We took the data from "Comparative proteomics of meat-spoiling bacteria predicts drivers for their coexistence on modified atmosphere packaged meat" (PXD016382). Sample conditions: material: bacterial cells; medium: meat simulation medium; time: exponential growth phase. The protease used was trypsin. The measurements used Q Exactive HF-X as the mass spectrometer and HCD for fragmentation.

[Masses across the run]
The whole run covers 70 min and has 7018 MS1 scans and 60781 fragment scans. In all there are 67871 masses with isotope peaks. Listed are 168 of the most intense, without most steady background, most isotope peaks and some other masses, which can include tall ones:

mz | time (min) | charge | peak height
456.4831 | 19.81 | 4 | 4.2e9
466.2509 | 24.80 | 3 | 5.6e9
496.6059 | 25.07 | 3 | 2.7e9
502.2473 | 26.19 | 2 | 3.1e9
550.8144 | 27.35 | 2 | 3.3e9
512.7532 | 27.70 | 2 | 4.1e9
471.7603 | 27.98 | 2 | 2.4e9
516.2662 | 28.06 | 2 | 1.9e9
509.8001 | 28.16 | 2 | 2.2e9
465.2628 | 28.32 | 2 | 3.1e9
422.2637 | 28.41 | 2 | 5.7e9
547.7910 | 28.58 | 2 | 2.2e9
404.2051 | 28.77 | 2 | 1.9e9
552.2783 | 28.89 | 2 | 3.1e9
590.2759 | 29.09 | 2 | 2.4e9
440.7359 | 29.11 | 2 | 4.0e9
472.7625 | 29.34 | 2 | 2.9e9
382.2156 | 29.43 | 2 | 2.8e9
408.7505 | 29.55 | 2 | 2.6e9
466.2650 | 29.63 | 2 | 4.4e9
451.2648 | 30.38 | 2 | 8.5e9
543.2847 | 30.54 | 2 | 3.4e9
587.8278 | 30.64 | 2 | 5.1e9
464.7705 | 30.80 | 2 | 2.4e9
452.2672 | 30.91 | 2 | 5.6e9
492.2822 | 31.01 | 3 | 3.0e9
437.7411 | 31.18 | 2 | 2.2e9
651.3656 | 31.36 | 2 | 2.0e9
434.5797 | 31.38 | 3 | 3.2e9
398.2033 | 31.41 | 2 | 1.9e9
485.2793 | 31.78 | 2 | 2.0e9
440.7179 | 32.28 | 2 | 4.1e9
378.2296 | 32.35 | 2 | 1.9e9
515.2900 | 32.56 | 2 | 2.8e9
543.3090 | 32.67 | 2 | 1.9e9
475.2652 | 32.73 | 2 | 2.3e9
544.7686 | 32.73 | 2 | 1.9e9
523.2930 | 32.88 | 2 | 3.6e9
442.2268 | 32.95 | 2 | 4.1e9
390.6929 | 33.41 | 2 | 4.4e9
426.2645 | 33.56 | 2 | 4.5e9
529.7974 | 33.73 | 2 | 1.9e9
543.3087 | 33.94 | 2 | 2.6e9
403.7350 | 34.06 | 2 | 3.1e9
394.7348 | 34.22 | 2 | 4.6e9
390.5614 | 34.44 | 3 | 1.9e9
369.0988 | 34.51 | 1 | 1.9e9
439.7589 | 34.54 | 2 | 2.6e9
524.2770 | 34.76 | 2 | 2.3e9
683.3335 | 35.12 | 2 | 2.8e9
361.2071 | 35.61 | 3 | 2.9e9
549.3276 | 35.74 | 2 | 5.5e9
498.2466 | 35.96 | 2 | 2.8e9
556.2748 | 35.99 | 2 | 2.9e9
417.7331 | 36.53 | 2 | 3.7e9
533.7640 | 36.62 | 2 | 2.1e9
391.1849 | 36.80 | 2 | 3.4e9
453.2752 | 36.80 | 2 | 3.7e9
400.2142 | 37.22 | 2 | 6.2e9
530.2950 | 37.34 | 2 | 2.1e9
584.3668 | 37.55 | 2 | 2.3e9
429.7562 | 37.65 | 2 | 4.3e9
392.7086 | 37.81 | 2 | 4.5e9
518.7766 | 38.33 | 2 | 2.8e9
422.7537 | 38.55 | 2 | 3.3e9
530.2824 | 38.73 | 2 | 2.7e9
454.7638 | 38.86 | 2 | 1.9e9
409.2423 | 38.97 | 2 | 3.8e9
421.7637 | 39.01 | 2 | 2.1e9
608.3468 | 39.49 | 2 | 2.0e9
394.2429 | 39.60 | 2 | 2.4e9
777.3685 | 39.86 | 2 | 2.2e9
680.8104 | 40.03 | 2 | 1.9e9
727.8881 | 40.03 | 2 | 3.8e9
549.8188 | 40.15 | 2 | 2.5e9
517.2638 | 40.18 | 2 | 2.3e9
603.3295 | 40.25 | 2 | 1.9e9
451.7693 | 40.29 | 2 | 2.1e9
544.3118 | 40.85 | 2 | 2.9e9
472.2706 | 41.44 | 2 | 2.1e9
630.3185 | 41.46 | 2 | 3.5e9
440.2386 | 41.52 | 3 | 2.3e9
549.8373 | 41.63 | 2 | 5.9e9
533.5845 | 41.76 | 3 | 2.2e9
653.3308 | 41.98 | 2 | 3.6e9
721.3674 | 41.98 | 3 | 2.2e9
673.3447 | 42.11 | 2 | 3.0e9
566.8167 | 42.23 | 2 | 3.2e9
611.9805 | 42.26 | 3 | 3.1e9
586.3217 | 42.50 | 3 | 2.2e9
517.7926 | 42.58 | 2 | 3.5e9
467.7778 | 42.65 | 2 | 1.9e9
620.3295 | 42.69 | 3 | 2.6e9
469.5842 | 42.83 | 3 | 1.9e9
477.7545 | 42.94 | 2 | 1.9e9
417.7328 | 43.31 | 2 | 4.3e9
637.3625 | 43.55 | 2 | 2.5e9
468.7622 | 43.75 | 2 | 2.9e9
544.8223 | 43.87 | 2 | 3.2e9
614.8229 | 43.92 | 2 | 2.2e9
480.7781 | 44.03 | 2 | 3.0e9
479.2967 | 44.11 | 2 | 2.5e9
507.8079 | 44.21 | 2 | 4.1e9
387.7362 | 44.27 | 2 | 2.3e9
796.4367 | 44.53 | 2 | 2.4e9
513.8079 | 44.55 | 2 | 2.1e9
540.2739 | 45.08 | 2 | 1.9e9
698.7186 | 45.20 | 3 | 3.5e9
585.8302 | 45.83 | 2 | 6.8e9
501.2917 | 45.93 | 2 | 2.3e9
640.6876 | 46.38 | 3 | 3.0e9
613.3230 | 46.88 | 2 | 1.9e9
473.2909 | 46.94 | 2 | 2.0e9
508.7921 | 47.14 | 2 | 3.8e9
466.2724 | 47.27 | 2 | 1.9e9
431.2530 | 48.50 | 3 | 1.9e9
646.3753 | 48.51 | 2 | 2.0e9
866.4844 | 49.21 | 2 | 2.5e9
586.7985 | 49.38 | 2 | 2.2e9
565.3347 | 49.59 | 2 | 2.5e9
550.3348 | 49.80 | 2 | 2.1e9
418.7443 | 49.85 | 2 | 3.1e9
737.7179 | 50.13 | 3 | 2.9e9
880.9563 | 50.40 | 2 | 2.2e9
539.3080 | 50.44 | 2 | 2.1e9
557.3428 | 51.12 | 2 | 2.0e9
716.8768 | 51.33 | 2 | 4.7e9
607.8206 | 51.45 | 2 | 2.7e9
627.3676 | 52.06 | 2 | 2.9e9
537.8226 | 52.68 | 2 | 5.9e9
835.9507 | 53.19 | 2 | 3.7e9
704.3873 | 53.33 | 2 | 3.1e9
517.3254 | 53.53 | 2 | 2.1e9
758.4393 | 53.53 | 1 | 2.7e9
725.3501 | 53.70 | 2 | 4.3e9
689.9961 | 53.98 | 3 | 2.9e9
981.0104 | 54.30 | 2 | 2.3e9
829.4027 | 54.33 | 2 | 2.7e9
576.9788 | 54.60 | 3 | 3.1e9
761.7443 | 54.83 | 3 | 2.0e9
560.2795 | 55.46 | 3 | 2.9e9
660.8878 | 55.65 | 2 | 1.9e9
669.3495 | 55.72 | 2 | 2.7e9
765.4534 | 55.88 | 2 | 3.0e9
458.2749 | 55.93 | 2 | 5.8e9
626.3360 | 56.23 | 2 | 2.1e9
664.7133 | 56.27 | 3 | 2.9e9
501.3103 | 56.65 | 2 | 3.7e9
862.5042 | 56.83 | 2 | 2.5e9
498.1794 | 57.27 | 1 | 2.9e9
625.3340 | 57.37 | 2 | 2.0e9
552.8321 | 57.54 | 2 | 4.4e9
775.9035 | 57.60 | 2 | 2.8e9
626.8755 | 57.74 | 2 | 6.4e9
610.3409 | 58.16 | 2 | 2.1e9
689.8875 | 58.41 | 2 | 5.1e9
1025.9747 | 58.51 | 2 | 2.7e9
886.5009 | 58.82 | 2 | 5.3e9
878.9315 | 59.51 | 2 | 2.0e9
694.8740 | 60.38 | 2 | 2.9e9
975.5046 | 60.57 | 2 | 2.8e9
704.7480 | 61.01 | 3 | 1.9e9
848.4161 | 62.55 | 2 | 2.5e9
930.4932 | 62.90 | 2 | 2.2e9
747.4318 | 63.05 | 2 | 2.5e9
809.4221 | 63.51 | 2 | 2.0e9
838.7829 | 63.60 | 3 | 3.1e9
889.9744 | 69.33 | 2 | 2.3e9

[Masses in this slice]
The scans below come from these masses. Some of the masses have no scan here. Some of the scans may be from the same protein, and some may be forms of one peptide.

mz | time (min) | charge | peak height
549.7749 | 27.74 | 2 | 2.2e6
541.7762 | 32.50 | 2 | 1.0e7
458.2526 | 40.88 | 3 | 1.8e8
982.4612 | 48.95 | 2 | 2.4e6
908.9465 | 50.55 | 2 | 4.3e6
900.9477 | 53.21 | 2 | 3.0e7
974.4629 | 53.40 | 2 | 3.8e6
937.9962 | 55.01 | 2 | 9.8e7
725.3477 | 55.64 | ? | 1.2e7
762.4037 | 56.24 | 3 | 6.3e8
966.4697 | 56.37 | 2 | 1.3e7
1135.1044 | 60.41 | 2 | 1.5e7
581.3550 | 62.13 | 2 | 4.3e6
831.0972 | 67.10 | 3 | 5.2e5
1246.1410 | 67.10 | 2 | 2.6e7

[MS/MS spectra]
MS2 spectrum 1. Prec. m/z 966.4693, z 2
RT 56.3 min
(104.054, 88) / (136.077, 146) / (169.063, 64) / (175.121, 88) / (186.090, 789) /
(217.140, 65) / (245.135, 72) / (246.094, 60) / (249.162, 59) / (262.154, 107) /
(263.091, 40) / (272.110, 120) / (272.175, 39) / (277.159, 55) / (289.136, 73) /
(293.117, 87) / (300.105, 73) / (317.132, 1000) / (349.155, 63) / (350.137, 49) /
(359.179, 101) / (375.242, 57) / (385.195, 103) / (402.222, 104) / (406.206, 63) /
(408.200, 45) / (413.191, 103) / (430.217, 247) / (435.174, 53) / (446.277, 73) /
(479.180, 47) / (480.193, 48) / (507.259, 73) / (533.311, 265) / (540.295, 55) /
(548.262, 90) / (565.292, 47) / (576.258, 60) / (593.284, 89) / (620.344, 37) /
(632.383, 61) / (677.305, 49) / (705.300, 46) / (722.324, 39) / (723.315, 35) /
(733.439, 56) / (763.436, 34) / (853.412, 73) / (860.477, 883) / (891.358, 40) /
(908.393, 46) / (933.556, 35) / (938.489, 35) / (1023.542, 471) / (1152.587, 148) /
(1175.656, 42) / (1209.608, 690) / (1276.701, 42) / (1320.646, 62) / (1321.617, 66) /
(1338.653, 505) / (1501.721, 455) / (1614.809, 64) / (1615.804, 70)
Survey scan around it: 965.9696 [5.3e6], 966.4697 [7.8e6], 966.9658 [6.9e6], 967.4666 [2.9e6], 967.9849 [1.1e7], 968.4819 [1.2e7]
Assignment: ANMLYEGEYPMVSALSR picked at isotope +1
ID confidence: fairly confident, 90%
From: Argininosuccinate synthase (argG, A0AB35FXF0)
Peaks accounted for:
(104.054, 88) <immonium M> / (136.077, 146) <immonium Y> / (169.063, 64) <b2-NH3> / (175.121, 88) <y1> / (186.090, 789) <b2> /
(217.140, 65) <internal ML-CO> / (245.135, 72) <internal ML> / (246.094, 60) <internal NM> / (249.162, 59) <internal LY-CO> / (262.154, 107) <y2> /
(263.091, 40) <?> / (272.110, 120) <?> / (272.175, 39) <?> / (277.159, 55) <internal LY> / (289.136, 73) <a3> /
(293.117, 87) <internal YE> / (300.105, 73) <b3-NH3> / (317.132, 1000) <b3> / (349.155, 63) <?> / (350.137, 49) <internal YEG> /
(359.179, 101) <internal NML> / (375.242, 57) <y3> / (385.195, 103) <?> / (402.222, 104) <a4> / (406.206, 63) <internal LYE> /
(408.200, 45) <internal MLY> / (413.191, 103) <b4-NH3> / (430.217, 247) <b4> / (435.174, 53) <?> / (446.277, 73) <y4> /
(479.180, 47) <internal YEGE> / (480.193, 48) <?> / (507.259, 73) <?> / (533.311, 265) <y5> / (540.295, 55) <?> /
(548.262, 90) <?> / (565.292, 47) <a5> / (576.258, 60) <b5-NH3> / (593.284, 89) <b5> / (620.344, 37) <?> /
(632.383, 61) <y6> / (677.305, 49) <?> / (705.300, 46) <b6-NH3> / (722.324, 39) <b6> / (723.315, 35) <?> /
(733.439, 56) <?> / (763.436, 34) <?> / (853.412, 73) <?> / (860.477, 883) <y8> / (891.358, 40) <b8-NH3> /
(908.393, 46) <b8> / (933.556, 35) <?> / (938.489, 35) <?> / (1023.542, 471) <y9> / (1152.587, 148) <y10> /
(1175.656, 42) <?> / (1209.608, 690) <y11> / (1276.701, 42) <?> / (1320.646, 62) <y12-H2O> / (1321.617, 66) <y12-NH3> /
(1338.653, 505) <y12> / (1501.721, 455) <y13> / (1614.809, 64) <y14> / (1615.804, 70) <y14 isotope>

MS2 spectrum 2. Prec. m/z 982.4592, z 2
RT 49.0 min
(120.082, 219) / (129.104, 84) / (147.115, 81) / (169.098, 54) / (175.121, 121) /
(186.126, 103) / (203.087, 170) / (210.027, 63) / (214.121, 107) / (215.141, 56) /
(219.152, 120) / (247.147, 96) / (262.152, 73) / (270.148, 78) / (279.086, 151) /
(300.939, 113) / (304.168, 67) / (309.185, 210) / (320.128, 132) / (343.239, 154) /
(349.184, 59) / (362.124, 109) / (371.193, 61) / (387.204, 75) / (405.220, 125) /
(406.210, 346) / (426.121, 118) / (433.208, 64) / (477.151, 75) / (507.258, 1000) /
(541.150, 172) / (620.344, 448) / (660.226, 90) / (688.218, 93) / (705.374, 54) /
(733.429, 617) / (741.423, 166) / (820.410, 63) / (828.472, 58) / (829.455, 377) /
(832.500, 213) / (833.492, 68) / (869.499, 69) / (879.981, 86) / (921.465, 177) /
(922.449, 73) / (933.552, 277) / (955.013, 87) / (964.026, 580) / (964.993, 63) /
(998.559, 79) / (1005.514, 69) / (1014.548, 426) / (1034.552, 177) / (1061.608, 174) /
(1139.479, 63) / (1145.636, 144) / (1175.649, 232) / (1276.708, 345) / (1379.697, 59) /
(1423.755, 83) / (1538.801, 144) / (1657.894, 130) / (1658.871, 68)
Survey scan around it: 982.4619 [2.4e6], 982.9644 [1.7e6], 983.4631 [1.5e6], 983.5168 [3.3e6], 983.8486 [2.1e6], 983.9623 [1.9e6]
Assignment: M(+15.99)MM(+15.99)DFTNQTVLITGSSR
ID confidence: leaning, 65%
Alternatives: MM(+15.99)M(+15.99)DFTNQTVLITGSSR - doubtful, 35%
The doubt is over which residue is modified.
From: 3-oxoacyl-[acyl-carrier protein] reductase (C122C_0885, A0ABM9V3Q7)
Peaks accounted for under the best match:
(120.082, 219) <immonium F> / (129.104, 84) <?> / (147.115, 81) <?> / (169.098, 54) <?> / (175.121, 121) <y1> /
(186.126, 103) <?> / (203.087, 170) <?> / (210.027, 63) <?> / (214.121, 107) <?> / (215.141, 56) <internal IT> /
(219.152, 120) <?> / (247.147, 96) <?> / (262.152, 73) <y2> / (270.148, 78) <?> / (279.086, 151) <b2> /
(300.939, 113) <?> / (304.168, 67) <?> / (309.185, 210) <?> / (320.128, 132) <?> / (343.239, 154) <?> /
(349.184, 59) <y3> / (362.124, 109) <b3-CH4SO> / (371.193, 61) <?> / (387.204, 75) <?> / (405.220, 125) <?> /
(406.210, 346) <y4> / (426.121, 118) <b3> / (433.208, 64) <?> / (477.151, 75) <b4-CH4SO> / (507.258, 1000) <y5> /
(541.150, 172) <b4> / (620.344, 448) <y6> / (660.226, 90) <a5> / (688.218, 93) <b5> / (705.374, 54) <?> /
(733.429, 617) <y7> / (741.423, 166) <?> / (820.410, 63) <?> / (828.472, 58) <?> / (829.455, 377) <?> /
(832.500, 213) <y8> / (833.492, 68) <?> / (869.499, 69) <?> / (879.981, 86) <?> / (921.465, 177) <?> /
(922.449, 73) <?> / (933.552, 277) <y9> / (955.013, 87) <?> / (964.026, 580) <?> / (964.993, 63) <?> /
(998.559, 79) <?> / (1005.514, 69) <?> / (1014.548, 426) <?> / (1034.552, 177) <?> / (1061.608, 174) <y10> /
(1139.479, 63) <?> / (1145.636, 144) <?> / (1175.649, 232) <y11> / (1276.708, 345) <y12> / (1379.697, 59) <?> /
(1423.755, 83) <y13> / (1538.801, 144) <y14> / (1657.894, 130) <?> / (1658.871, 68) <?>

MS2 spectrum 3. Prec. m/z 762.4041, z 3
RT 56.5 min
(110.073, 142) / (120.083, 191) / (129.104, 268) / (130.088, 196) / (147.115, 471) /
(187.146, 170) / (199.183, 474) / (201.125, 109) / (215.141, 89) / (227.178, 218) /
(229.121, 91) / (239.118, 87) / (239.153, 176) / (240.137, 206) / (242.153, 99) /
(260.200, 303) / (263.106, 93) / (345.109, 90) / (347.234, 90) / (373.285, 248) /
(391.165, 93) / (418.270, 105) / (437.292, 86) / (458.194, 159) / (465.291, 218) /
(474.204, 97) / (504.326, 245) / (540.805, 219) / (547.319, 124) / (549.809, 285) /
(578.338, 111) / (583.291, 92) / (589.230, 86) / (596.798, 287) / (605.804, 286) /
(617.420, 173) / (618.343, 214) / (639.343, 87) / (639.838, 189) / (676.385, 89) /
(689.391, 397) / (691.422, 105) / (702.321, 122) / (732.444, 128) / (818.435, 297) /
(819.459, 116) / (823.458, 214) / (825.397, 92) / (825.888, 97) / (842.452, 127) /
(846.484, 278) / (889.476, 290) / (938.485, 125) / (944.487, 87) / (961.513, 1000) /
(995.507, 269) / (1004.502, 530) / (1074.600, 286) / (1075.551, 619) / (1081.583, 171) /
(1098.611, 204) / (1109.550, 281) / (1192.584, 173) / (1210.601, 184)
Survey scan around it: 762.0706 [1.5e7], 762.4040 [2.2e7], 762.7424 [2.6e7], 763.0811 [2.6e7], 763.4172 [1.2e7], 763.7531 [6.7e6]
Assignment: (-17.03)-QKPQILQFDIADSEAAEASLK
ID confidence: confident, 99%
From: 3-oxoacyl-[acyl-carrier protein] reductase (C122C_0885, A0ABM9V3Q7)
Peaks accounted for:
(110.073, 142) <?> / (120.083, 191) <immonium F> / (129.104, 268) <y1-H2O> / (130.088, 196) <y1-NH3> / (147.115, 471) <y1> /
(187.146, 170) <?> / (199.183, 474) <?> / (201.125, 109) <y4-NH3++> / (215.141, 89) <?> / (227.178, 218) <?> /
(229.121, 91) <?> / (239.118, 87) <?> / (239.153, 176) <?> / (240.137, 206) <b2> / (242.153, 99) <?> /
(260.200, 303) <y2> / (263.106, 93) <?> / (345.109, 90) <?> / (347.234, 90) <y3> / (373.285, 248) <?> /
(391.165, 93) <internal QFD> / (418.270, 105) <y4> / (437.292, 86) <?> / (458.194, 159) <?> / (465.291, 218) <?> /
(474.204, 97) <?> / (504.326, 245) <?> / (540.805, 219) <?> / (547.319, 124) <y5> / (549.809, 285) <?> /
(578.338, 111) <b5> / (583.291, 92) <?> / (589.230, 86) <?> / (596.798, 287) <?> / (605.804, 286) <?> /
(617.420, 173) <?> / (618.343, 214) <?> / (639.343, 87) <?> / (639.838, 189) <?> / (676.385, 89) <?> /
(689.391, 397) <y7> / (691.422, 105) <b6> / (702.321, 122) <?> / (732.444, 128) <?> / (818.435, 297) <y8> /
(819.459, 116) <?> / (823.458, 214) <?> / (825.397, 92) <?> / (825.888, 97) <?> / (842.452, 127) <?> /
(846.484, 278) <?> / (889.476, 290) <?> / (938.485, 125) <?> / (944.487, 87) <?> / (961.513, 1000) <?> /
(995.507, 269) <?> / (1004.502, 530) <b19-H2O++> / (1074.600, 286) <?> / (1075.551, 619) <?> / (1081.583, 171) <b9> /
(1098.611, 204) <?> / (1109.550, 281) <?> / (1192.584, 173) <?> / (1210.601, 184) <?>
Another precursor seems to contribute: IITHPNFNGNTLDNDIMLIK, 3+, precursor 761.74. Ions: 227.178 is b2, 373.285 is y3, 465.291 is b4, 504.326 is y4, 676.385 is b6, 732.444 is y6, 823.458 is b7, 846.484 is y7, 961.513 is y8, 1074.600 is y9

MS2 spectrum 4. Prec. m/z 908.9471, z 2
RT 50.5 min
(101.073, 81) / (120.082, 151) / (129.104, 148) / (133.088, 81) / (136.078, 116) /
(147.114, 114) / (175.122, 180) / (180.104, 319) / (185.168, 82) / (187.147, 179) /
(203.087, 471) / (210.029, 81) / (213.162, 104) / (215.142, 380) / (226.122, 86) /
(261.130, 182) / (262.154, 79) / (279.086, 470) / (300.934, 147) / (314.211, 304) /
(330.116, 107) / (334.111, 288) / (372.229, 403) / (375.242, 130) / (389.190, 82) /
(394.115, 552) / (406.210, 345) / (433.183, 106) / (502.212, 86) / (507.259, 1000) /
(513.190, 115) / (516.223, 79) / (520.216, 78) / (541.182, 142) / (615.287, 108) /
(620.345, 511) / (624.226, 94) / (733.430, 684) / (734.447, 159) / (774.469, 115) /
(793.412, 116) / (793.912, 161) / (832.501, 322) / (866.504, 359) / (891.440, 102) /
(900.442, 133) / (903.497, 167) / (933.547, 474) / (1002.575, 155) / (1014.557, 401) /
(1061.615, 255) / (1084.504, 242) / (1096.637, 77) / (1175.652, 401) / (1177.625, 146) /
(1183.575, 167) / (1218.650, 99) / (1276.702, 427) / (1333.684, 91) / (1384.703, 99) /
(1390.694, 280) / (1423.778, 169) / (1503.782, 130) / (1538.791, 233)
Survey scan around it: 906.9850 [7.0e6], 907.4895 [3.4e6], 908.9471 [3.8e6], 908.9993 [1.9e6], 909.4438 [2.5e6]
Assignment: M(+15.99)MDFTNQTVLITGSSR
ID confidence: tentative, 55%
Alternatives: MM(+15.99)DFTNQTVLITGSSR - tentative, 40%
The doubt is over which residue is modified.
From: 3-oxoacyl-[acyl-carrier protein] reductase (C122C_0885, A0ABM9V3Q7)
Peaks accounted for under the best match:
(101.073, 81) <immonium Q> / (120.082, 151) <immonium F> / (129.104, 148) <?> / (133.088, 81) <?> / (136.078, 116) <?> /
(147.114, 114) <?> / (175.122, 180) <y1> / (180.104, 319) <?> / (185.168, 82) <internal VL-CO> / (187.147, 179) <internal IT-CO> /
(203.087, 471) <?> / (210.029, 81) <?> / (213.162, 104) <internal VL> / (215.142, 380) <internal IT> / (226.122, 86) <?> /
(261.130, 182) <?> / (262.154, 79) <y2> / (279.086, 470) <b2> / (300.934, 147) <?> / (314.211, 304) <internal TVL> /
(330.116, 107) <b3-CH4SO> / (334.111, 288) <?> / (372.229, 403) <?> / (375.242, 130) <?> / (389.190, 82) <?> /
(394.115, 552) <b3> / (406.210, 345) <y4> / (433.183, 106) <?> / (502.212, 86) <?> / (507.259, 1000) <y5> /
(513.190, 115) <a4> / (516.223, 79) <?> / (520.216, 78) <?> / (541.182, 142) <b4> / (615.287, 108) <?> /
(620.345, 511) <y6> / (624.226, 94) <b5-H2O> / (733.430, 684) <y7> / (734.447, 159) <?> / (774.469, 115) <?> /
(793.412, 116) <?> / (793.912, 161) <?> / (832.501, 322) <y8> / (866.504, 359) <?> / (891.440, 102) <?> /
(900.442, 133) <?> / (903.497, 167) <?> / (933.547, 474) <y9> / (1002.575, 155) <?> / (1014.557, 401) <?> /
(1061.615, 255) <y10> / (1084.504, 242) <?> / (1096.637, 77) <?> / (1175.652, 401) <y11> / (1177.625, 146) <?> /
(1183.575, 167) <?> / (1218.650, 99) <?> / (1276.702, 427) <y12> / (1333.684, 91) <?> / (1384.703, 99) <?> /
(1390.694, 280) <?> / (1423.778, 169) <y13> / (1503.782, 130) <?> / (1538.791, 233) <y14>

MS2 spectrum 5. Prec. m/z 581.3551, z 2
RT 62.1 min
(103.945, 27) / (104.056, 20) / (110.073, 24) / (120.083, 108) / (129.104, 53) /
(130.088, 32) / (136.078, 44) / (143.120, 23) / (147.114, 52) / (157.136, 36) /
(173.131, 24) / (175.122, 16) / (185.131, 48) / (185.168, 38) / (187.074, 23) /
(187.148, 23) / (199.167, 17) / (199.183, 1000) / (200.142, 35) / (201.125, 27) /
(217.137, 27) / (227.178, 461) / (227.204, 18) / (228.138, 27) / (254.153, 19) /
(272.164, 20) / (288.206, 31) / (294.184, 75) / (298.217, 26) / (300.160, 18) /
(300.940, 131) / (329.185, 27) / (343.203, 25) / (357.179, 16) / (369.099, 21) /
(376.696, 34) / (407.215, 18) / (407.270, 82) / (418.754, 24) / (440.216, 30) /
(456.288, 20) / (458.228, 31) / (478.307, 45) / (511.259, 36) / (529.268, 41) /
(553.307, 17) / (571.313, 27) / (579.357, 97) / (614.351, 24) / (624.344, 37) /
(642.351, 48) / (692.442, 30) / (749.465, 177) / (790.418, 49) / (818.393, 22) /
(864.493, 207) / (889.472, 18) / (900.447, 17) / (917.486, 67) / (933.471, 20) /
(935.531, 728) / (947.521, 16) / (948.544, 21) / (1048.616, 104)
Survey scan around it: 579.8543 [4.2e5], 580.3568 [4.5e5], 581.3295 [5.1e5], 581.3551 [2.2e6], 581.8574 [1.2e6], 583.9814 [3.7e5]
Assignment: LLADGLTALFK
ID confidence: confident, 99%
From: Histidine phosphatase family protein (KII88_07850, A0AB35G0W4)
Peaks accounted for:
(103.945, 27) <?> / (104.056, 20) <?> / (110.073, 24) <?> / (120.083, 108) <immonium F> / (129.104, 53) <y1-H2O> /
(130.088, 32) <y1-NH3> / (136.078, 44) <?> / (143.120, 23) <?> / (147.114, 52) <y1> / (157.136, 36) <internal LA-CO> /
(173.131, 24) <?> / (175.122, 16) <?> / (185.131, 48) <internal LA> / (185.168, 38) <?> / (187.074, 23) <internal AD> /
(187.148, 23) <?> / (199.167, 17) <?> / (199.183, 1000) <a2> / (200.142, 35) <?> / (201.125, 27) <?> /
(217.137, 27) <?> / (227.178, 461) <b2> / (227.204, 18) <?> / (228.138, 27) <?> / (254.153, 19) <internal GLT-H2O> /
(272.164, 20) <internal GLT> / (288.206, 31) <?> / (294.184, 75) <y2> / (298.217, 26) <b3> / (300.160, 18) <internal LAD> /
(300.940, 131) <?> / (329.185, 27) <?> / (343.203, 25) <internal GLTA> / (357.179, 16) <internal LADG> / (369.099, 21) <?> /
(376.696, 34) <?> / (407.215, 18) <?> / (407.270, 82) <y3> / (418.754, 24) <?> / (440.216, 30) <?> /
(456.288, 20) <?> / (458.228, 31) <?> / (478.307, 45) <y4> / (511.259, 36) <?> / (529.268, 41) <?> /
(553.307, 17) <?> / (571.313, 27) <?> / (579.357, 97) <y5> / (614.351, 24) <?> / (624.344, 37) <?> /
(642.351, 48) <?> / (692.442, 30) <y6> / (749.465, 177) <y7> / (790.418, 49) <?> / (818.393, 22) <?> /
(864.493, 207) <y8> / (889.472, 18) <?> / (900.447, 17) <?> / (917.486, 67) <?> / (933.471, 20) <?> /
(935.531, 728) <y9> / (947.521, 16) <?> / (948.544, 21) <?> / (1048.616, 104) <y10>

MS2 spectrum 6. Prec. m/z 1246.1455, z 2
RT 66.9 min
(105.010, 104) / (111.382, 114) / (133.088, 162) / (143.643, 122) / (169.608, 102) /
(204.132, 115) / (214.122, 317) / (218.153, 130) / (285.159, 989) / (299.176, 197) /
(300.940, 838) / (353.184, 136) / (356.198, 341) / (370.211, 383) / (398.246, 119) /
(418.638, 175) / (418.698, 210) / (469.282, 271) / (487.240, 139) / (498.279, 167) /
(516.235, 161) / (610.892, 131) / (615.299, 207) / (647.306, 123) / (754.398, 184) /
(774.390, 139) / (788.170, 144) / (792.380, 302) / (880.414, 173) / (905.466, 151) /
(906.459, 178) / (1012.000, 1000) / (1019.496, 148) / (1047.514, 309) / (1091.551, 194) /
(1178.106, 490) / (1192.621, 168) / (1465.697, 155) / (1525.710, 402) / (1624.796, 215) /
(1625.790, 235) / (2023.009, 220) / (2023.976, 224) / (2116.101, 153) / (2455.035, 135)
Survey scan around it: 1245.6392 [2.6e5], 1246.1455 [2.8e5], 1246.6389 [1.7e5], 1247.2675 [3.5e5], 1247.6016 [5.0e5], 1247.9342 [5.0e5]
Assignment: VNAIAPGMIVSDMTSVLSEETQAK
ID confidence: confident, 99%
From: 3-oxoacyl-[acyl-carrier protein] reductase (C122C_0885, A0ABM9V3Q7)
Peaks accounted for:
(105.010, 104) <?> / (111.382, 114) <?> / (133.088, 162) <?> / (143.643, 122) <?> / (169.608, 102) <?> /
(204.132, 115) <?> / (214.122, 317) <b2> / (218.153, 130) <y2> / (285.159, 989) <b3> / (299.176, 197) <internal NAI> /
(300.940, 838) <?> / (353.184, 136) <?> / (356.198, 341) <?> / (370.211, 383) <internal NAIA> / (398.246, 119) <b4> /
(418.638, 175) <?> / (418.698, 210) <?> / (469.282, 271) <b5> / (487.240, 139) <?> / (498.279, 167) <internal PGMIV> /
(516.235, 161) <?> / (610.892, 131) <?> / (615.299, 207) <?> / (647.306, 123) <?> / (754.398, 184) <b8> /
(774.390, 139) <?> / (788.170, 144) <?> / (792.380, 302) <y7> / (880.414, 173) <?> / (905.466, 151) <y8> /
(906.459, 178) <?> / (1012.000, 1000) <y19++> / (1019.496, 148) <?> / (1047.514, 309) <y20++> / (1091.551, 194) <y10> /
(1178.106, 490) <?> / (1192.621, 168) <y11> / (1465.697, 155) <?> / (1525.710, 402) <y14> / (1624.796, 215) <y15> /
(1625.790, 235) <y15 isotope> / (2023.009, 220) <y19> / (2023.976, 224) <?> / (2116.101, 153) <?> / (2455.035, 135) <?>

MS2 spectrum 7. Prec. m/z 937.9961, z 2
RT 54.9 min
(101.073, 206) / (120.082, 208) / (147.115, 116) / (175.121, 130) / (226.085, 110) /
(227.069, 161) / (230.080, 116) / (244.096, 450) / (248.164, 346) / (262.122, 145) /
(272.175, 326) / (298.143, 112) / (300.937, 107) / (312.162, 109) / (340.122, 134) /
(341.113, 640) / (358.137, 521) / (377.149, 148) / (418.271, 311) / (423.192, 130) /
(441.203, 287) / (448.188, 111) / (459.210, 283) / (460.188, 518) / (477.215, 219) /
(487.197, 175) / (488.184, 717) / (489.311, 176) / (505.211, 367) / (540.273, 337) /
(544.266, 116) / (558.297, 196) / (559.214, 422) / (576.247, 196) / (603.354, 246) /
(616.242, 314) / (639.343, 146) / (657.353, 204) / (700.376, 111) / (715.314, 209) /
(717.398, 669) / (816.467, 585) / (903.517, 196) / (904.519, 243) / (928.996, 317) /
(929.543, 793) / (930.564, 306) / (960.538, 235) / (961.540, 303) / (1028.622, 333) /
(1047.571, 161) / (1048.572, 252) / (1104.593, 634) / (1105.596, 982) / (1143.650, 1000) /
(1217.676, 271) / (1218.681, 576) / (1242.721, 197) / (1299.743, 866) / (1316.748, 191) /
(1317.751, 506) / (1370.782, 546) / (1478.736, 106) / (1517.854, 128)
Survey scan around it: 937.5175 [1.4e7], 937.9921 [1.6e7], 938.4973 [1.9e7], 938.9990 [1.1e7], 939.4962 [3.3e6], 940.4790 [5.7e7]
Assignment: QDNFAGVDVLVNNAGITK
ID confidence: confident, 99%
From: a variant or close relative of 3-oxoacyl-[acyl-carrier protein] reductase (C122C_0885, A0ABM9V3Q7)
Peaks accounted for:
(101.073, 206) <a1> / (120.082, 208) <immonium F> / (147.115, 116) <y1> / (175.121, 130) <?> / (226.085, 110) <b2-H2O> /
(227.069, 161) <b2-NH3> / (230.080, 116) <internal DN> / (244.096, 450) <b2> / (248.164, 346) <y2> / (262.122, 145) <internal NF> /
(272.175, 326) <?> / (298.143, 112) <?> / (300.937, 107) <?> / (312.162, 109) <?> / (340.122, 134) <?> /
(341.113, 640) <b3-NH3> / (358.137, 521) <b3> / (377.149, 148) <internal DNF> / (418.271, 311) <y4> / (423.192, 130) <?> /
(441.203, 287) <?> / (448.188, 111) <internal DNFA> / (459.210, 283) <?> / (460.188, 518) <?> / (477.215, 219) <a4> /
(487.197, 175) <b4-H2O> / (488.184, 717) <b4-NH3> / (489.311, 176) <y5> / (505.211, 367) <b4> / (540.273, 337) <?> /
(544.266, 116) <?> / (558.297, 196) <?> / (559.214, 422) <?> / (576.247, 196) <b5> / (603.354, 246) <y6> /
(616.242, 314) <b6-NH3> / (639.343, 146) <?> / (657.353, 204) <?> / (700.376, 111) <y7-NH3> / (715.314, 209) <b7-NH3> /
(717.398, 669) <y7> / (816.467, 585) <y8> / (903.517, 196) <?> / (904.519, 243) <?> / (928.996, 317) <parent-H2O++> /
(929.543, 793) <?> / (930.564, 306) <?> / (960.538, 235) <?> / (961.540, 303) <?> / (1028.622, 333) <y10> /
(1047.571, 161) <?> / (1048.572, 252) <?> / (1104.593, 634) <?> / (1105.596, 982) <?> / (1143.650, 1000) <y11> /
(1217.676, 271) <?> / (1218.681, 576) <?> / (1242.721, 197) <y12> / (1299.743, 866) <y13> / (1316.748, 191) <?> /
(1317.751, 506) <?> / (1370.782, 546) <y14> / (1478.736, 106) <?> / (1517.854, 128) <y15>

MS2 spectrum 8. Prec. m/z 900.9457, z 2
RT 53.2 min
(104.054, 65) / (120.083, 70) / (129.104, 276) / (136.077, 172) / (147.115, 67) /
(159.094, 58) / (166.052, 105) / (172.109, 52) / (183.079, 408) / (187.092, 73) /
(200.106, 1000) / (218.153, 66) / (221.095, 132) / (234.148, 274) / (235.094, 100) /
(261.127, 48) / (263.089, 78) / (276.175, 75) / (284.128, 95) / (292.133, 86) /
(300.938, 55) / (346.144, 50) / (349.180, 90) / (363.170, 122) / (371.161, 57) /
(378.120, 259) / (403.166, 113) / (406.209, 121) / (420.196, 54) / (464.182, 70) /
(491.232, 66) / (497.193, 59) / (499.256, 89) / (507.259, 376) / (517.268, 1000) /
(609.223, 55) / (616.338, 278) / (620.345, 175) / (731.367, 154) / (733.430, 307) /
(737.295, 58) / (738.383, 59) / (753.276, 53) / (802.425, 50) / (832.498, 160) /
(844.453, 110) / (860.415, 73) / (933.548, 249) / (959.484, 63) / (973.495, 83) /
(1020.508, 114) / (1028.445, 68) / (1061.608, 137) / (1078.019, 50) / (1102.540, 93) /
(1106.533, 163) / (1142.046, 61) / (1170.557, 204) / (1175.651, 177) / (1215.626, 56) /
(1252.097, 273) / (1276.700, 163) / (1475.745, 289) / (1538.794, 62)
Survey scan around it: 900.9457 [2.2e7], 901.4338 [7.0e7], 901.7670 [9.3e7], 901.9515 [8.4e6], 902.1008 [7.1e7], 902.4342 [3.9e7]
Assignment: MMDFTNQTVLITGSSR
ID confidence: confident, 99%
From: 3-oxoacyl-[acyl-carrier protein] reductase (C122C_0885, A0ABM9V3Q7)
Peaks accounted for:
(104.054, 65) <immonium M> / (120.083, 70) <immonium F> / (129.104, 276) <?> / (136.077, 172) <?> / (147.115, 67) <?> /
(159.094, 58) <?> / (166.052, 105) <?> / (172.109, 52) <?> / (183.079, 408) <?> / (187.092, 73) <?> /
(200.106, 1000) <?> / (218.153, 66) <?> / (221.095, 132) <?> / (234.148, 274) <?> / (235.094, 100) <a2> /
(261.127, 48) <?> / (263.089, 78) <b2> / (276.175, 75) <?> / (284.128, 95) <?> / (292.133, 86) <?> /
(300.938, 55) <?> / (346.144, 50) <?> / (349.180, 90) <?> / (363.170, 122) <?> / (371.161, 57) <?> /
(378.120, 259) <b3> / (403.166, 113) <?> / (406.209, 121) <y4> / (420.196, 54) <?> / (464.182, 70) <?> /
(491.232, 66) <?> / (497.193, 59) <?> / (499.256, 89) <?> / (507.259, 376) <y5> / (517.268, 1000) <?> /
(609.223, 55) <?> / (616.338, 278) <?> / (620.345, 175) <y6> / (731.367, 154) <?> / (733.430, 307) <y7> /
(737.295, 58) <?> / (738.383, 59) <?> / (753.276, 53) <?> / (802.425, 50) <?> / (832.498, 160) <y8> /
(844.453, 110) <?> / (860.415, 73) <?> / (933.548, 249) <y9> / (959.484, 63) <?> / (973.495, 83) <?> /
(1020.508, 114) <?> / (1028.445, 68) <?> / (1061.608, 137) <y10> / (1078.019, 50) <?> / (1102.540, 93) <?> /
(1106.533, 163) <?> / (1142.046, 61) <?> / (1170.557, 204) <?> / (1175.651, 177) <y11> / (1215.626, 56) <?> /
(1252.097, 273) <?> / (1276.700, 163) <y12> / (1475.745, 289) <?> / (1538.794, 62) <y14>
Another precursor seems to contribute: AQYGAGDSSDFKPYLEELDVPADSK, 3+, precursor 901.43. Ions: 147.115 is y1, 200.106 is b2, 234.148 is y2, 363.170 is b3, 420.196 is b4, 491.232 is b5, 517.268 is y5, 616.338 is y6, 731.367 is y7, 844.453 is y8, 973.495 is y9, 1102.540 is y10, 1215.626 is y11, 1475.745 is y13

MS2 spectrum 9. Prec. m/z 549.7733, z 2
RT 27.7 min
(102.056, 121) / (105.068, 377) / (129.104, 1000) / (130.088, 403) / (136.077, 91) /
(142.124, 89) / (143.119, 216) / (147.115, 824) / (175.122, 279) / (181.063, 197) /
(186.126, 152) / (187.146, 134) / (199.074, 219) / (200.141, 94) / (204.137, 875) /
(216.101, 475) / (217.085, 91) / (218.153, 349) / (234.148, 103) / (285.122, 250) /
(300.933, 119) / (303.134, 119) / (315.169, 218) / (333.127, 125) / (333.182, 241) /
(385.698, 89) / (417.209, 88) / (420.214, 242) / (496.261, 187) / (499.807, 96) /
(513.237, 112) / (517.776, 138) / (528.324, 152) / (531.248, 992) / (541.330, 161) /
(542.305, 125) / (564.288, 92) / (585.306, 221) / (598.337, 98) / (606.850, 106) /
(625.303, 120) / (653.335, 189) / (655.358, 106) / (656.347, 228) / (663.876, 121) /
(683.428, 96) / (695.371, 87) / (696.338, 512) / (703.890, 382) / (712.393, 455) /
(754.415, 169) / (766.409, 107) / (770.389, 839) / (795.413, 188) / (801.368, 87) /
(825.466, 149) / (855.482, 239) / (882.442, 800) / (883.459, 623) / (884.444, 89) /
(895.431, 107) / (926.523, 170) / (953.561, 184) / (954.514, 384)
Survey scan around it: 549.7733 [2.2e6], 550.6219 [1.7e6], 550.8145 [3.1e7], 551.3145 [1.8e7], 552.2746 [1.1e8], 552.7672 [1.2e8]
Assignment: M(+15.99)GQINYAASK
ID confidence: leaning, 65%
From: 3-oxoacyl-[acyl-carrier protein] reductase (C122C_0885, A0ABM9V3Q7), if the peptide is right
Peaks accounted for:
(102.056, 121) <?> / (105.068, 377) <?> / (129.104, 1000) <y1-H2O> / (130.088, 403) <y1-NH3> / (136.077, 91) <immonium Y> /
(142.124, 89) <?> / (143.119, 216) <?> / (147.115, 824) <y1> / (175.122, 279) <?> / (181.063, 197) <?> /
(186.126, 152) <?> / (187.146, 134) <?> / (199.074, 219) <?> / (200.141, 94) <?> / (204.137, 875) <?> /
(216.101, 475) <?> / (217.085, 91) <?> / (218.153, 349) <?> / (234.148, 103) <y2> / (285.122, 250) <?> /
(300.933, 119) <?> / (303.134, 119) <?> / (315.169, 218) <?> / (333.127, 125) <b3> / (333.182, 241) <?> /
(385.698, 89) <?> / (417.209, 88) <?> / (420.214, 242) <?> / (496.261, 187) <b5-CH4SO> / (499.807, 96) <?> /
(513.237, 112) <?> / (517.776, 138) <parent-CH4SO++> / (528.324, 152) <?> / (531.248, 992) <?> / (541.330, 161) <?> /
(542.305, 125) <?> / (564.288, 92) <?> / (585.306, 221) <?> / (598.337, 98) <?> / (606.850, 106) <?> /
(625.303, 120) <?> / (653.335, 189) <y6> / (655.358, 106) <?> / (656.347, 228) <?> / (663.876, 121) <?> /
(683.428, 96) <?> / (695.371, 87) <?> / (696.338, 512) <?> / (703.890, 382) <?> / (712.393, 455) <?> /
(754.415, 169) <?> / (766.409, 107) <?> / (770.389, 839) <?> / (795.413, 188) <?> / (801.368, 87) <?> /
(825.466, 149) <?> / (855.482, 239) <?> / (882.442, 800) <?> / (883.459, 623) <?> / (884.444, 89) <?> /
(895.431, 107) <?> / (926.523, 170) <?> / (953.561, 184) <?> / (954.514, 384) <?>

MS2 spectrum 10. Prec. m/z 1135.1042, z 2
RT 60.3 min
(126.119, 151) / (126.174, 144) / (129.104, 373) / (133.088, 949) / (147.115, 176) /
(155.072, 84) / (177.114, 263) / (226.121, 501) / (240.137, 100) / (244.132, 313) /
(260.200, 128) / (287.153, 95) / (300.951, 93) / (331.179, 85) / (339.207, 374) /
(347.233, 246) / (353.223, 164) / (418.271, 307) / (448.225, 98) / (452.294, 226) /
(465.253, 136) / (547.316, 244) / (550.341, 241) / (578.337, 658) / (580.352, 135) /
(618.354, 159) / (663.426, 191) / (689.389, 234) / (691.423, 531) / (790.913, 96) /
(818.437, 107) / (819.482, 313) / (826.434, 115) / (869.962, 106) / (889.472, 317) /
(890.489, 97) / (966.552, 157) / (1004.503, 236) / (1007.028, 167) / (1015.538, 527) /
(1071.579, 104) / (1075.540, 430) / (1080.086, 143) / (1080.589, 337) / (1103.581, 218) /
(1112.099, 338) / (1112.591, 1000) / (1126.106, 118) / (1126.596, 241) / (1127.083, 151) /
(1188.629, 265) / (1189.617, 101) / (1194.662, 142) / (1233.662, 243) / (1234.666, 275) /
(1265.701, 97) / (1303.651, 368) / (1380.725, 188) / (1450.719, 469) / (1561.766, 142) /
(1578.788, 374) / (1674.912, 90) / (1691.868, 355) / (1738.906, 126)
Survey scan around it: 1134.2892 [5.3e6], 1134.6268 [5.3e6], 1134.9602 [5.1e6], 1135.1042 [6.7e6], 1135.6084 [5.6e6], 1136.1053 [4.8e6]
Assignment: (-17.03)-QKPQILQFDIADAEAAEASLK
ID confidence: confident, 99%
From: a variant or close relative of 3-oxoacyl-[acyl-carrier protein] reductase (C122C_0885, A0ABM9V3Q7)
Peaks accounted for:
(126.119, 151) <?> / (126.174, 144) <?> / (129.104, 373) <y1-H2O> / (133.088, 949) <?> / (147.115, 176) <y1> /
(155.072, 84) <?> / (177.114, 263) <?> / (226.121, 501) <internal PQ> / (240.137, 100) <b2> / (244.132, 313) <?> /
(260.200, 128) <y2> / (287.153, 95) <?> / (300.951, 93) <?> / (331.179, 85) <?> / (339.207, 374) <internal PQI> /
(347.233, 246) <y3> / (353.223, 164) <?> / (418.271, 307) <y4> / (448.225, 98) <b4-NH3> / (452.294, 226) <internal PQIL> /
(465.253, 136) <b4> / (547.316, 244) <y5> / (550.341, 241) <a5> / (578.337, 658) <b5> / (580.352, 135) <internal PQILQ> /
(618.354, 159) <y6> / (663.426, 191) <a6> / (689.389, 234) <y7> / (691.423, 531) <b6> / (790.913, 96) <b14++> /
(818.437, 107) <y8> / (819.482, 313) <b7> / (826.434, 115) <b15++> / (869.962, 106) <?> / (889.472, 317) <y9> /
(890.489, 97) <?> / (966.552, 157) <b8> / (1004.503, 236) <y10> / (1007.028, 167) <y19-NH3++> / (1015.538, 527) <y19++> /
(1071.579, 104) <?> / (1075.540, 430) <y11> / (1080.086, 143) <?> / (1080.589, 337) <?> / (1103.581, 218) <?> /
(1112.099, 338) <?> / (1112.591, 1000) <?> / (1126.106, 118) <parent-H2O++> / (1126.596, 241) <parent-NH3++> / (1127.083, 151) <?> /
(1188.629, 265) <y12> / (1189.617, 101) <?> / (1194.662, 142) <b10> / (1233.662, 243) <?> / (1234.666, 275) <?> /
(1265.701, 97) <b11> / (1303.651, 368) <y13> / (1380.725, 188) <b12> / (1450.719, 469) <y14> / (1561.766, 142) <y15-NH3> /
(1578.788, 374) <y15> / (1674.912, 90) <?> / (1691.868, 355) <y16> / (1738.906, 126) <?>

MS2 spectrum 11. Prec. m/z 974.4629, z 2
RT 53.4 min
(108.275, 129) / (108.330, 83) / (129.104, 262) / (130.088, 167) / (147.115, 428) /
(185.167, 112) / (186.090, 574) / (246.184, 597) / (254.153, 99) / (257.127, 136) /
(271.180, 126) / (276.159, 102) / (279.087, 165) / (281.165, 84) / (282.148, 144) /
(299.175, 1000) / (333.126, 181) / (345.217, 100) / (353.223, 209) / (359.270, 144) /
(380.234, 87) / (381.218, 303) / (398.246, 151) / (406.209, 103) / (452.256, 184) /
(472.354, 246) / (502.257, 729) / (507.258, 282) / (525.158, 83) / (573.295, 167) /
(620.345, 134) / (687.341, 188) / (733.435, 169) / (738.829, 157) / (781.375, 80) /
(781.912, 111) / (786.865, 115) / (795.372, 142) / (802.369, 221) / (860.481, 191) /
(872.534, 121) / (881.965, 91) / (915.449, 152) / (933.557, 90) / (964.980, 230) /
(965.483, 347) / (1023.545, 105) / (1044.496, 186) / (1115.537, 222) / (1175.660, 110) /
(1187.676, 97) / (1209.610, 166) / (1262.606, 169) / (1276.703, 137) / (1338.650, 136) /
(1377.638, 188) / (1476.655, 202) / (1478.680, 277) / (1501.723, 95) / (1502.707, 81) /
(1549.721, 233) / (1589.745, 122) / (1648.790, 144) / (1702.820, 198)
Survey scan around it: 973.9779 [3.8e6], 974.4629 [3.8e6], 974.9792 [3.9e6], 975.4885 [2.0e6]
Assignment: MM(+15.99)MDFTNQTVLITGSSR
ID confidence: tentative, 45%
Alternatives: M(+15.99)MMDFTNQTVLITGSSR - tentative, 40%
The doubt is over which residue is modified.
From: 3-oxoacyl-[acyl-carrier protein] reductase (C122C_0885, A0ABM9V3Q7)
Peaks accounted for under the best match:
(108.275, 129) <?> / (108.330, 83) <?> / (129.104, 262) <?> / (130.088, 167) <?> / (147.115, 428) <?> /
(185.167, 112) <?> / (186.090, 574) <?> / (246.184, 597) <?> / (254.153, 99) <?> / (257.127, 136) <?> /
(271.180, 126) <?> / (276.159, 102) <?> / (279.087, 165) <b2> / (281.165, 84) <?> / (282.148, 144) <?> /
(299.175, 1000) <?> / (333.126, 181) <?> / (345.217, 100) <?> / (353.223, 209) <?> / (359.270, 144) <?> /
(380.234, 87) <?> / (381.218, 303) <?> / (398.246, 151) <?> / (406.209, 103) <y4> / (452.256, 184) <?> /
(472.354, 246) <?> / (502.257, 729) <?> / (507.258, 282) <y5> / (525.158, 83) <b4> / (573.295, 167) <?> /
(620.345, 134) <y6> / (687.341, 188) <?> / (733.435, 169) <y7> / (738.829, 157) <?> / (781.375, 80) <?> /
(781.912, 111) <?> / (786.865, 115) <?> / (795.372, 142) <?> / (802.369, 221) <?> / (860.481, 191) <?> /
(872.534, 121) <?> / (881.965, 91) <?> / (915.449, 152) <?> / (933.557, 90) <y9> / (964.980, 230) <?> /
(965.483, 347) <?> / (1023.545, 105) <?> / (1044.496, 186) <?> / (1115.537, 222) <?> / (1175.660, 110) <y11> /
(1187.676, 97) <?> / (1209.610, 166) <?> / (1262.606, 169) <?> / (1276.703, 137) <y12> / (1338.650, 136) <?> /
(1377.638, 188) <?> / (1476.655, 202) <?> / (1478.680, 277) <?> / (1501.723, 95) <?> / (1502.707, 81) <?> /
(1549.721, 233) <?> / (1589.745, 122) <?> / (1648.790, 144) <?> / (1702.820, 198) <?>

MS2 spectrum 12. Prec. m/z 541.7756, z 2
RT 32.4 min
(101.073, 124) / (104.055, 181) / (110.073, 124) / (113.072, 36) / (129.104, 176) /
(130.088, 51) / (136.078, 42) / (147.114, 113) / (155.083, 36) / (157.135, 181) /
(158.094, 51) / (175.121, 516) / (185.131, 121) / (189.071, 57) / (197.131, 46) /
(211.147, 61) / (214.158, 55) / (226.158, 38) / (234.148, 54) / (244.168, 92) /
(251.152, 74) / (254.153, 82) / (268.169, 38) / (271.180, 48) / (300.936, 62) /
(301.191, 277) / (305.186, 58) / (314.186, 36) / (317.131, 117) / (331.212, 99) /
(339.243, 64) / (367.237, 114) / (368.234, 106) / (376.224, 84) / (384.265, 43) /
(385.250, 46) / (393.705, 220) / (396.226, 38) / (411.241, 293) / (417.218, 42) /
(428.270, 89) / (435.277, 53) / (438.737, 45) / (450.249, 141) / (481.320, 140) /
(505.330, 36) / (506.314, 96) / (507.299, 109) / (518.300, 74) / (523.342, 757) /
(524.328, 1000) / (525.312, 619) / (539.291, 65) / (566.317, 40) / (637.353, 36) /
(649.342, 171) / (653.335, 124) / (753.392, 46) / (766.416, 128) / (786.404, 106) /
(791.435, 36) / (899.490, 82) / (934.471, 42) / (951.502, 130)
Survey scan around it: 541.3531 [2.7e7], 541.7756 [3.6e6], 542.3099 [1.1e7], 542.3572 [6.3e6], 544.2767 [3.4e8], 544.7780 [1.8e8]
Assignment: MGQINYAASK
ID confidence: confident, 99%
From: 3-oxoacyl-[acyl-carrier protein] reductase (C122C_0885, A0ABM9V3Q7)
Peaks accounted for:
(101.073, 124) <immonium Q> / (104.055, 181) <immonium M> / (110.073, 124) <?> / (113.072, 36) <?> / (129.104, 176) <y1-H2O> /
(130.088, 51) <y1-NH3> / (136.078, 42) <immonium Y> / (147.114, 113) <y1> / (155.083, 36) <?> / (157.135, 181) <?> /
(158.094, 51) <?> / (175.121, 516) <?> / (185.131, 121) <?> / (189.071, 57) <b2> / (197.131, 46) <?> /
(211.147, 61) <?> / (214.158, 55) <?> / (226.158, 38) <?> / (234.148, 54) <y2> / (244.168, 92) <?> /
(251.152, 74) <?> / (254.153, 82) <?> / (268.169, 38) <?> / (271.180, 48) <?> / (300.936, 62) <?> /
(301.191, 277) <?> / (305.186, 58) <y3> / (314.186, 36) <?> / (317.131, 117) <b3> / (331.212, 99) <?> /
(339.243, 64) <?> / (367.237, 114) <?> / (368.234, 106) <?> / (376.224, 84) <y4> / (384.265, 43) <?> /
(385.250, 46) <?> / (393.705, 220) <?> / (396.226, 38) <?> / (411.241, 293) <?> / (417.218, 42) <?> /
(428.270, 89) <?> / (435.277, 53) <?> / (438.737, 45) <y8-H2O++> / (450.249, 141) <?> / (481.320, 140) <?> /
(505.330, 36) <?> / (506.314, 96) <?> / (507.299, 109) <?> / (518.300, 74) <?> / (523.342, 757) <?> /
(524.328, 1000) <?> / (525.312, 619) <?> / (539.291, 65) <y5> / (566.317, 40) <?> / (637.353, 36) <?> /
(649.342, 171) <?> / (653.335, 124) <y6> / (753.392, 46) <?> / (766.416, 128) <y7> / (786.404, 106) <?> /
(791.435, 36) <?> / (899.490, 82) <?> / (934.471, 42) <y9-NH3> / (951.502, 130) <y9>

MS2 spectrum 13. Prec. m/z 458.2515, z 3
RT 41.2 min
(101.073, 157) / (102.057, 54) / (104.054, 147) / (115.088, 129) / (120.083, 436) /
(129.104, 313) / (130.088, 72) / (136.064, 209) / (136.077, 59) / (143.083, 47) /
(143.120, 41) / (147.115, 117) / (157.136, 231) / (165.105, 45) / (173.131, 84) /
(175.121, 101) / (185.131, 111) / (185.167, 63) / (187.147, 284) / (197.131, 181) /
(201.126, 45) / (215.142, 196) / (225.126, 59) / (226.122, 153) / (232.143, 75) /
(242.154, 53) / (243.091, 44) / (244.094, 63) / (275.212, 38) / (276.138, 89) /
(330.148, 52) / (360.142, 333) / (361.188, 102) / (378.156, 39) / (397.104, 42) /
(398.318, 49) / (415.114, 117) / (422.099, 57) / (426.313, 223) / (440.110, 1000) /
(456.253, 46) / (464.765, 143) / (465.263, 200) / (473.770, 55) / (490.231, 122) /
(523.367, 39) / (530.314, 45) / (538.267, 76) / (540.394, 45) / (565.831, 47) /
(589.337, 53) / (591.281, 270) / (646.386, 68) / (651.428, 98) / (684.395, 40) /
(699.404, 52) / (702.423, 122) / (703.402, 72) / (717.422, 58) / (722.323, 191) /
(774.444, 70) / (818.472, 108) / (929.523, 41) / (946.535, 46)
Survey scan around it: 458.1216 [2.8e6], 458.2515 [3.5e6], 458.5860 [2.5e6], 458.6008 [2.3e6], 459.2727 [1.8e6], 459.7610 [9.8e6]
Assignment: unidentified

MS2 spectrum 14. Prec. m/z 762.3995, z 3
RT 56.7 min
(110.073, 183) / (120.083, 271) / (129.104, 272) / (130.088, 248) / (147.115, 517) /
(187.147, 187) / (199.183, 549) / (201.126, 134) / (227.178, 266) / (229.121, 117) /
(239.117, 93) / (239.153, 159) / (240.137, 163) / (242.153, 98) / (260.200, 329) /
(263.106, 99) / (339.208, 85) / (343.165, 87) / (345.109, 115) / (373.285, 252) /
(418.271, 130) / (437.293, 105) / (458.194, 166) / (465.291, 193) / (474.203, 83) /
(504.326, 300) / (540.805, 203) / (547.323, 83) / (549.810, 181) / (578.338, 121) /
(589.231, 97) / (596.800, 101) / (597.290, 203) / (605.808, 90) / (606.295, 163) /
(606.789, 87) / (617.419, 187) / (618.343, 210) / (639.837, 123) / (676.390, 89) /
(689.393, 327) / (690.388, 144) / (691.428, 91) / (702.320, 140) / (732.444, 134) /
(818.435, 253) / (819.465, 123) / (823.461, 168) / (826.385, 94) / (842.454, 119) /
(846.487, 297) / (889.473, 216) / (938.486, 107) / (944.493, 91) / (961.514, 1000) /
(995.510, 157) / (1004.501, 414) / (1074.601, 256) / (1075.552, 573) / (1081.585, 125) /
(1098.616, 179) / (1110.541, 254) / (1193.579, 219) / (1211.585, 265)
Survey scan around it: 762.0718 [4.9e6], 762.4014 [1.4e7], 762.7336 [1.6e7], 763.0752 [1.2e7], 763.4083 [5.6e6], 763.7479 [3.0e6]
Assignment: not identified

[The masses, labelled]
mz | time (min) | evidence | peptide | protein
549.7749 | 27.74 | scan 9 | M(+15.99)GQINYAASK (uncertain) | 3-oxoacyl-[acyl-carrier protein] reductase (A0ABM9V3Q7), if the peptide is right
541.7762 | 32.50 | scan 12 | MGQINYAASK | 3-oxoacyl-[acyl-carrier protein] reductase (A0ABM9V3Q7)
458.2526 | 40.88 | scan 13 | not assigned | -
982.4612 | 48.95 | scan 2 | M(+15.99)MM(+15.99)DFTNQTVLITGSSR (site uncertain) | 3-oxoacyl-[acyl-carrier protein] reductase (A0ABM9V3Q7)
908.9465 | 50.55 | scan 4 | M(+15.99)MDFTNQTVLITGSSR (site uncertain) | 3-oxoacyl-[acyl-carrier protein] reductase (A0ABM9V3Q7)
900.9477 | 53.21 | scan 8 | MMDFTNQTVLITGSSR | 3-oxoacyl-[acyl-carrier protein] reductase (A0ABM9V3Q7)
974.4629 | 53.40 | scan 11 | MM(+15.99)MDFTNQTVLITGSSR (site uncertain) | 3-oxoacyl-[acyl-carrier protein] reductase (A0ABM9V3Q7)
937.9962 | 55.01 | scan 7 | QDNFAGVDVLVNNAGITK | a variant or close relative of 3-oxoacyl-[acyl-carrier protein] reductase (A0ABM9V3Q7)
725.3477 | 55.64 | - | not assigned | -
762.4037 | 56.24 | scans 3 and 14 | (-17.03)-QKPQILQFDIADSEAAEASLK | 3-oxoacyl-[acyl-carrier protein] reductase (A0ABM9V3Q7)
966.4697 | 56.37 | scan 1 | ANMLYEGEYPMVSALSR picked at isotope +1 | argG
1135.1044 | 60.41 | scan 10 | (-17.03)-QKPQILQFDIADAEAAEASLK | a variant or close relative of 3-oxoacyl-[acyl-carrier protein] reductase (A0ABM9V3Q7)
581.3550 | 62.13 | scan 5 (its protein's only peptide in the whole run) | LLADGLTALFK | Histidine phosphatase family protein (A0AB35G0W4) (rests on one peptide)
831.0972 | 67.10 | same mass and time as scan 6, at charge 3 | VNAIAPGMIVSDMTSVLSEETQAK | 3-oxoacyl-[acyl-carrier protein] reductase (A0ABM9V3Q7)
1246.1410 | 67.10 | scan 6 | VNAIAPGMIVSDMTSVLSEETQAK | 3-oxoacyl-[acyl-carrier protein] reductase (A0ABM9V3Q7)

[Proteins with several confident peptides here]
- Scans 2, 3, 4, 6, 7, 8, 10, 11 and 12: 7 peptides of 3-oxoacyl-[acyl-carrier protein] reductase (C122C_0885, A0ABM9V3Q7) or of its close relatives. Scan 9 may belong here too.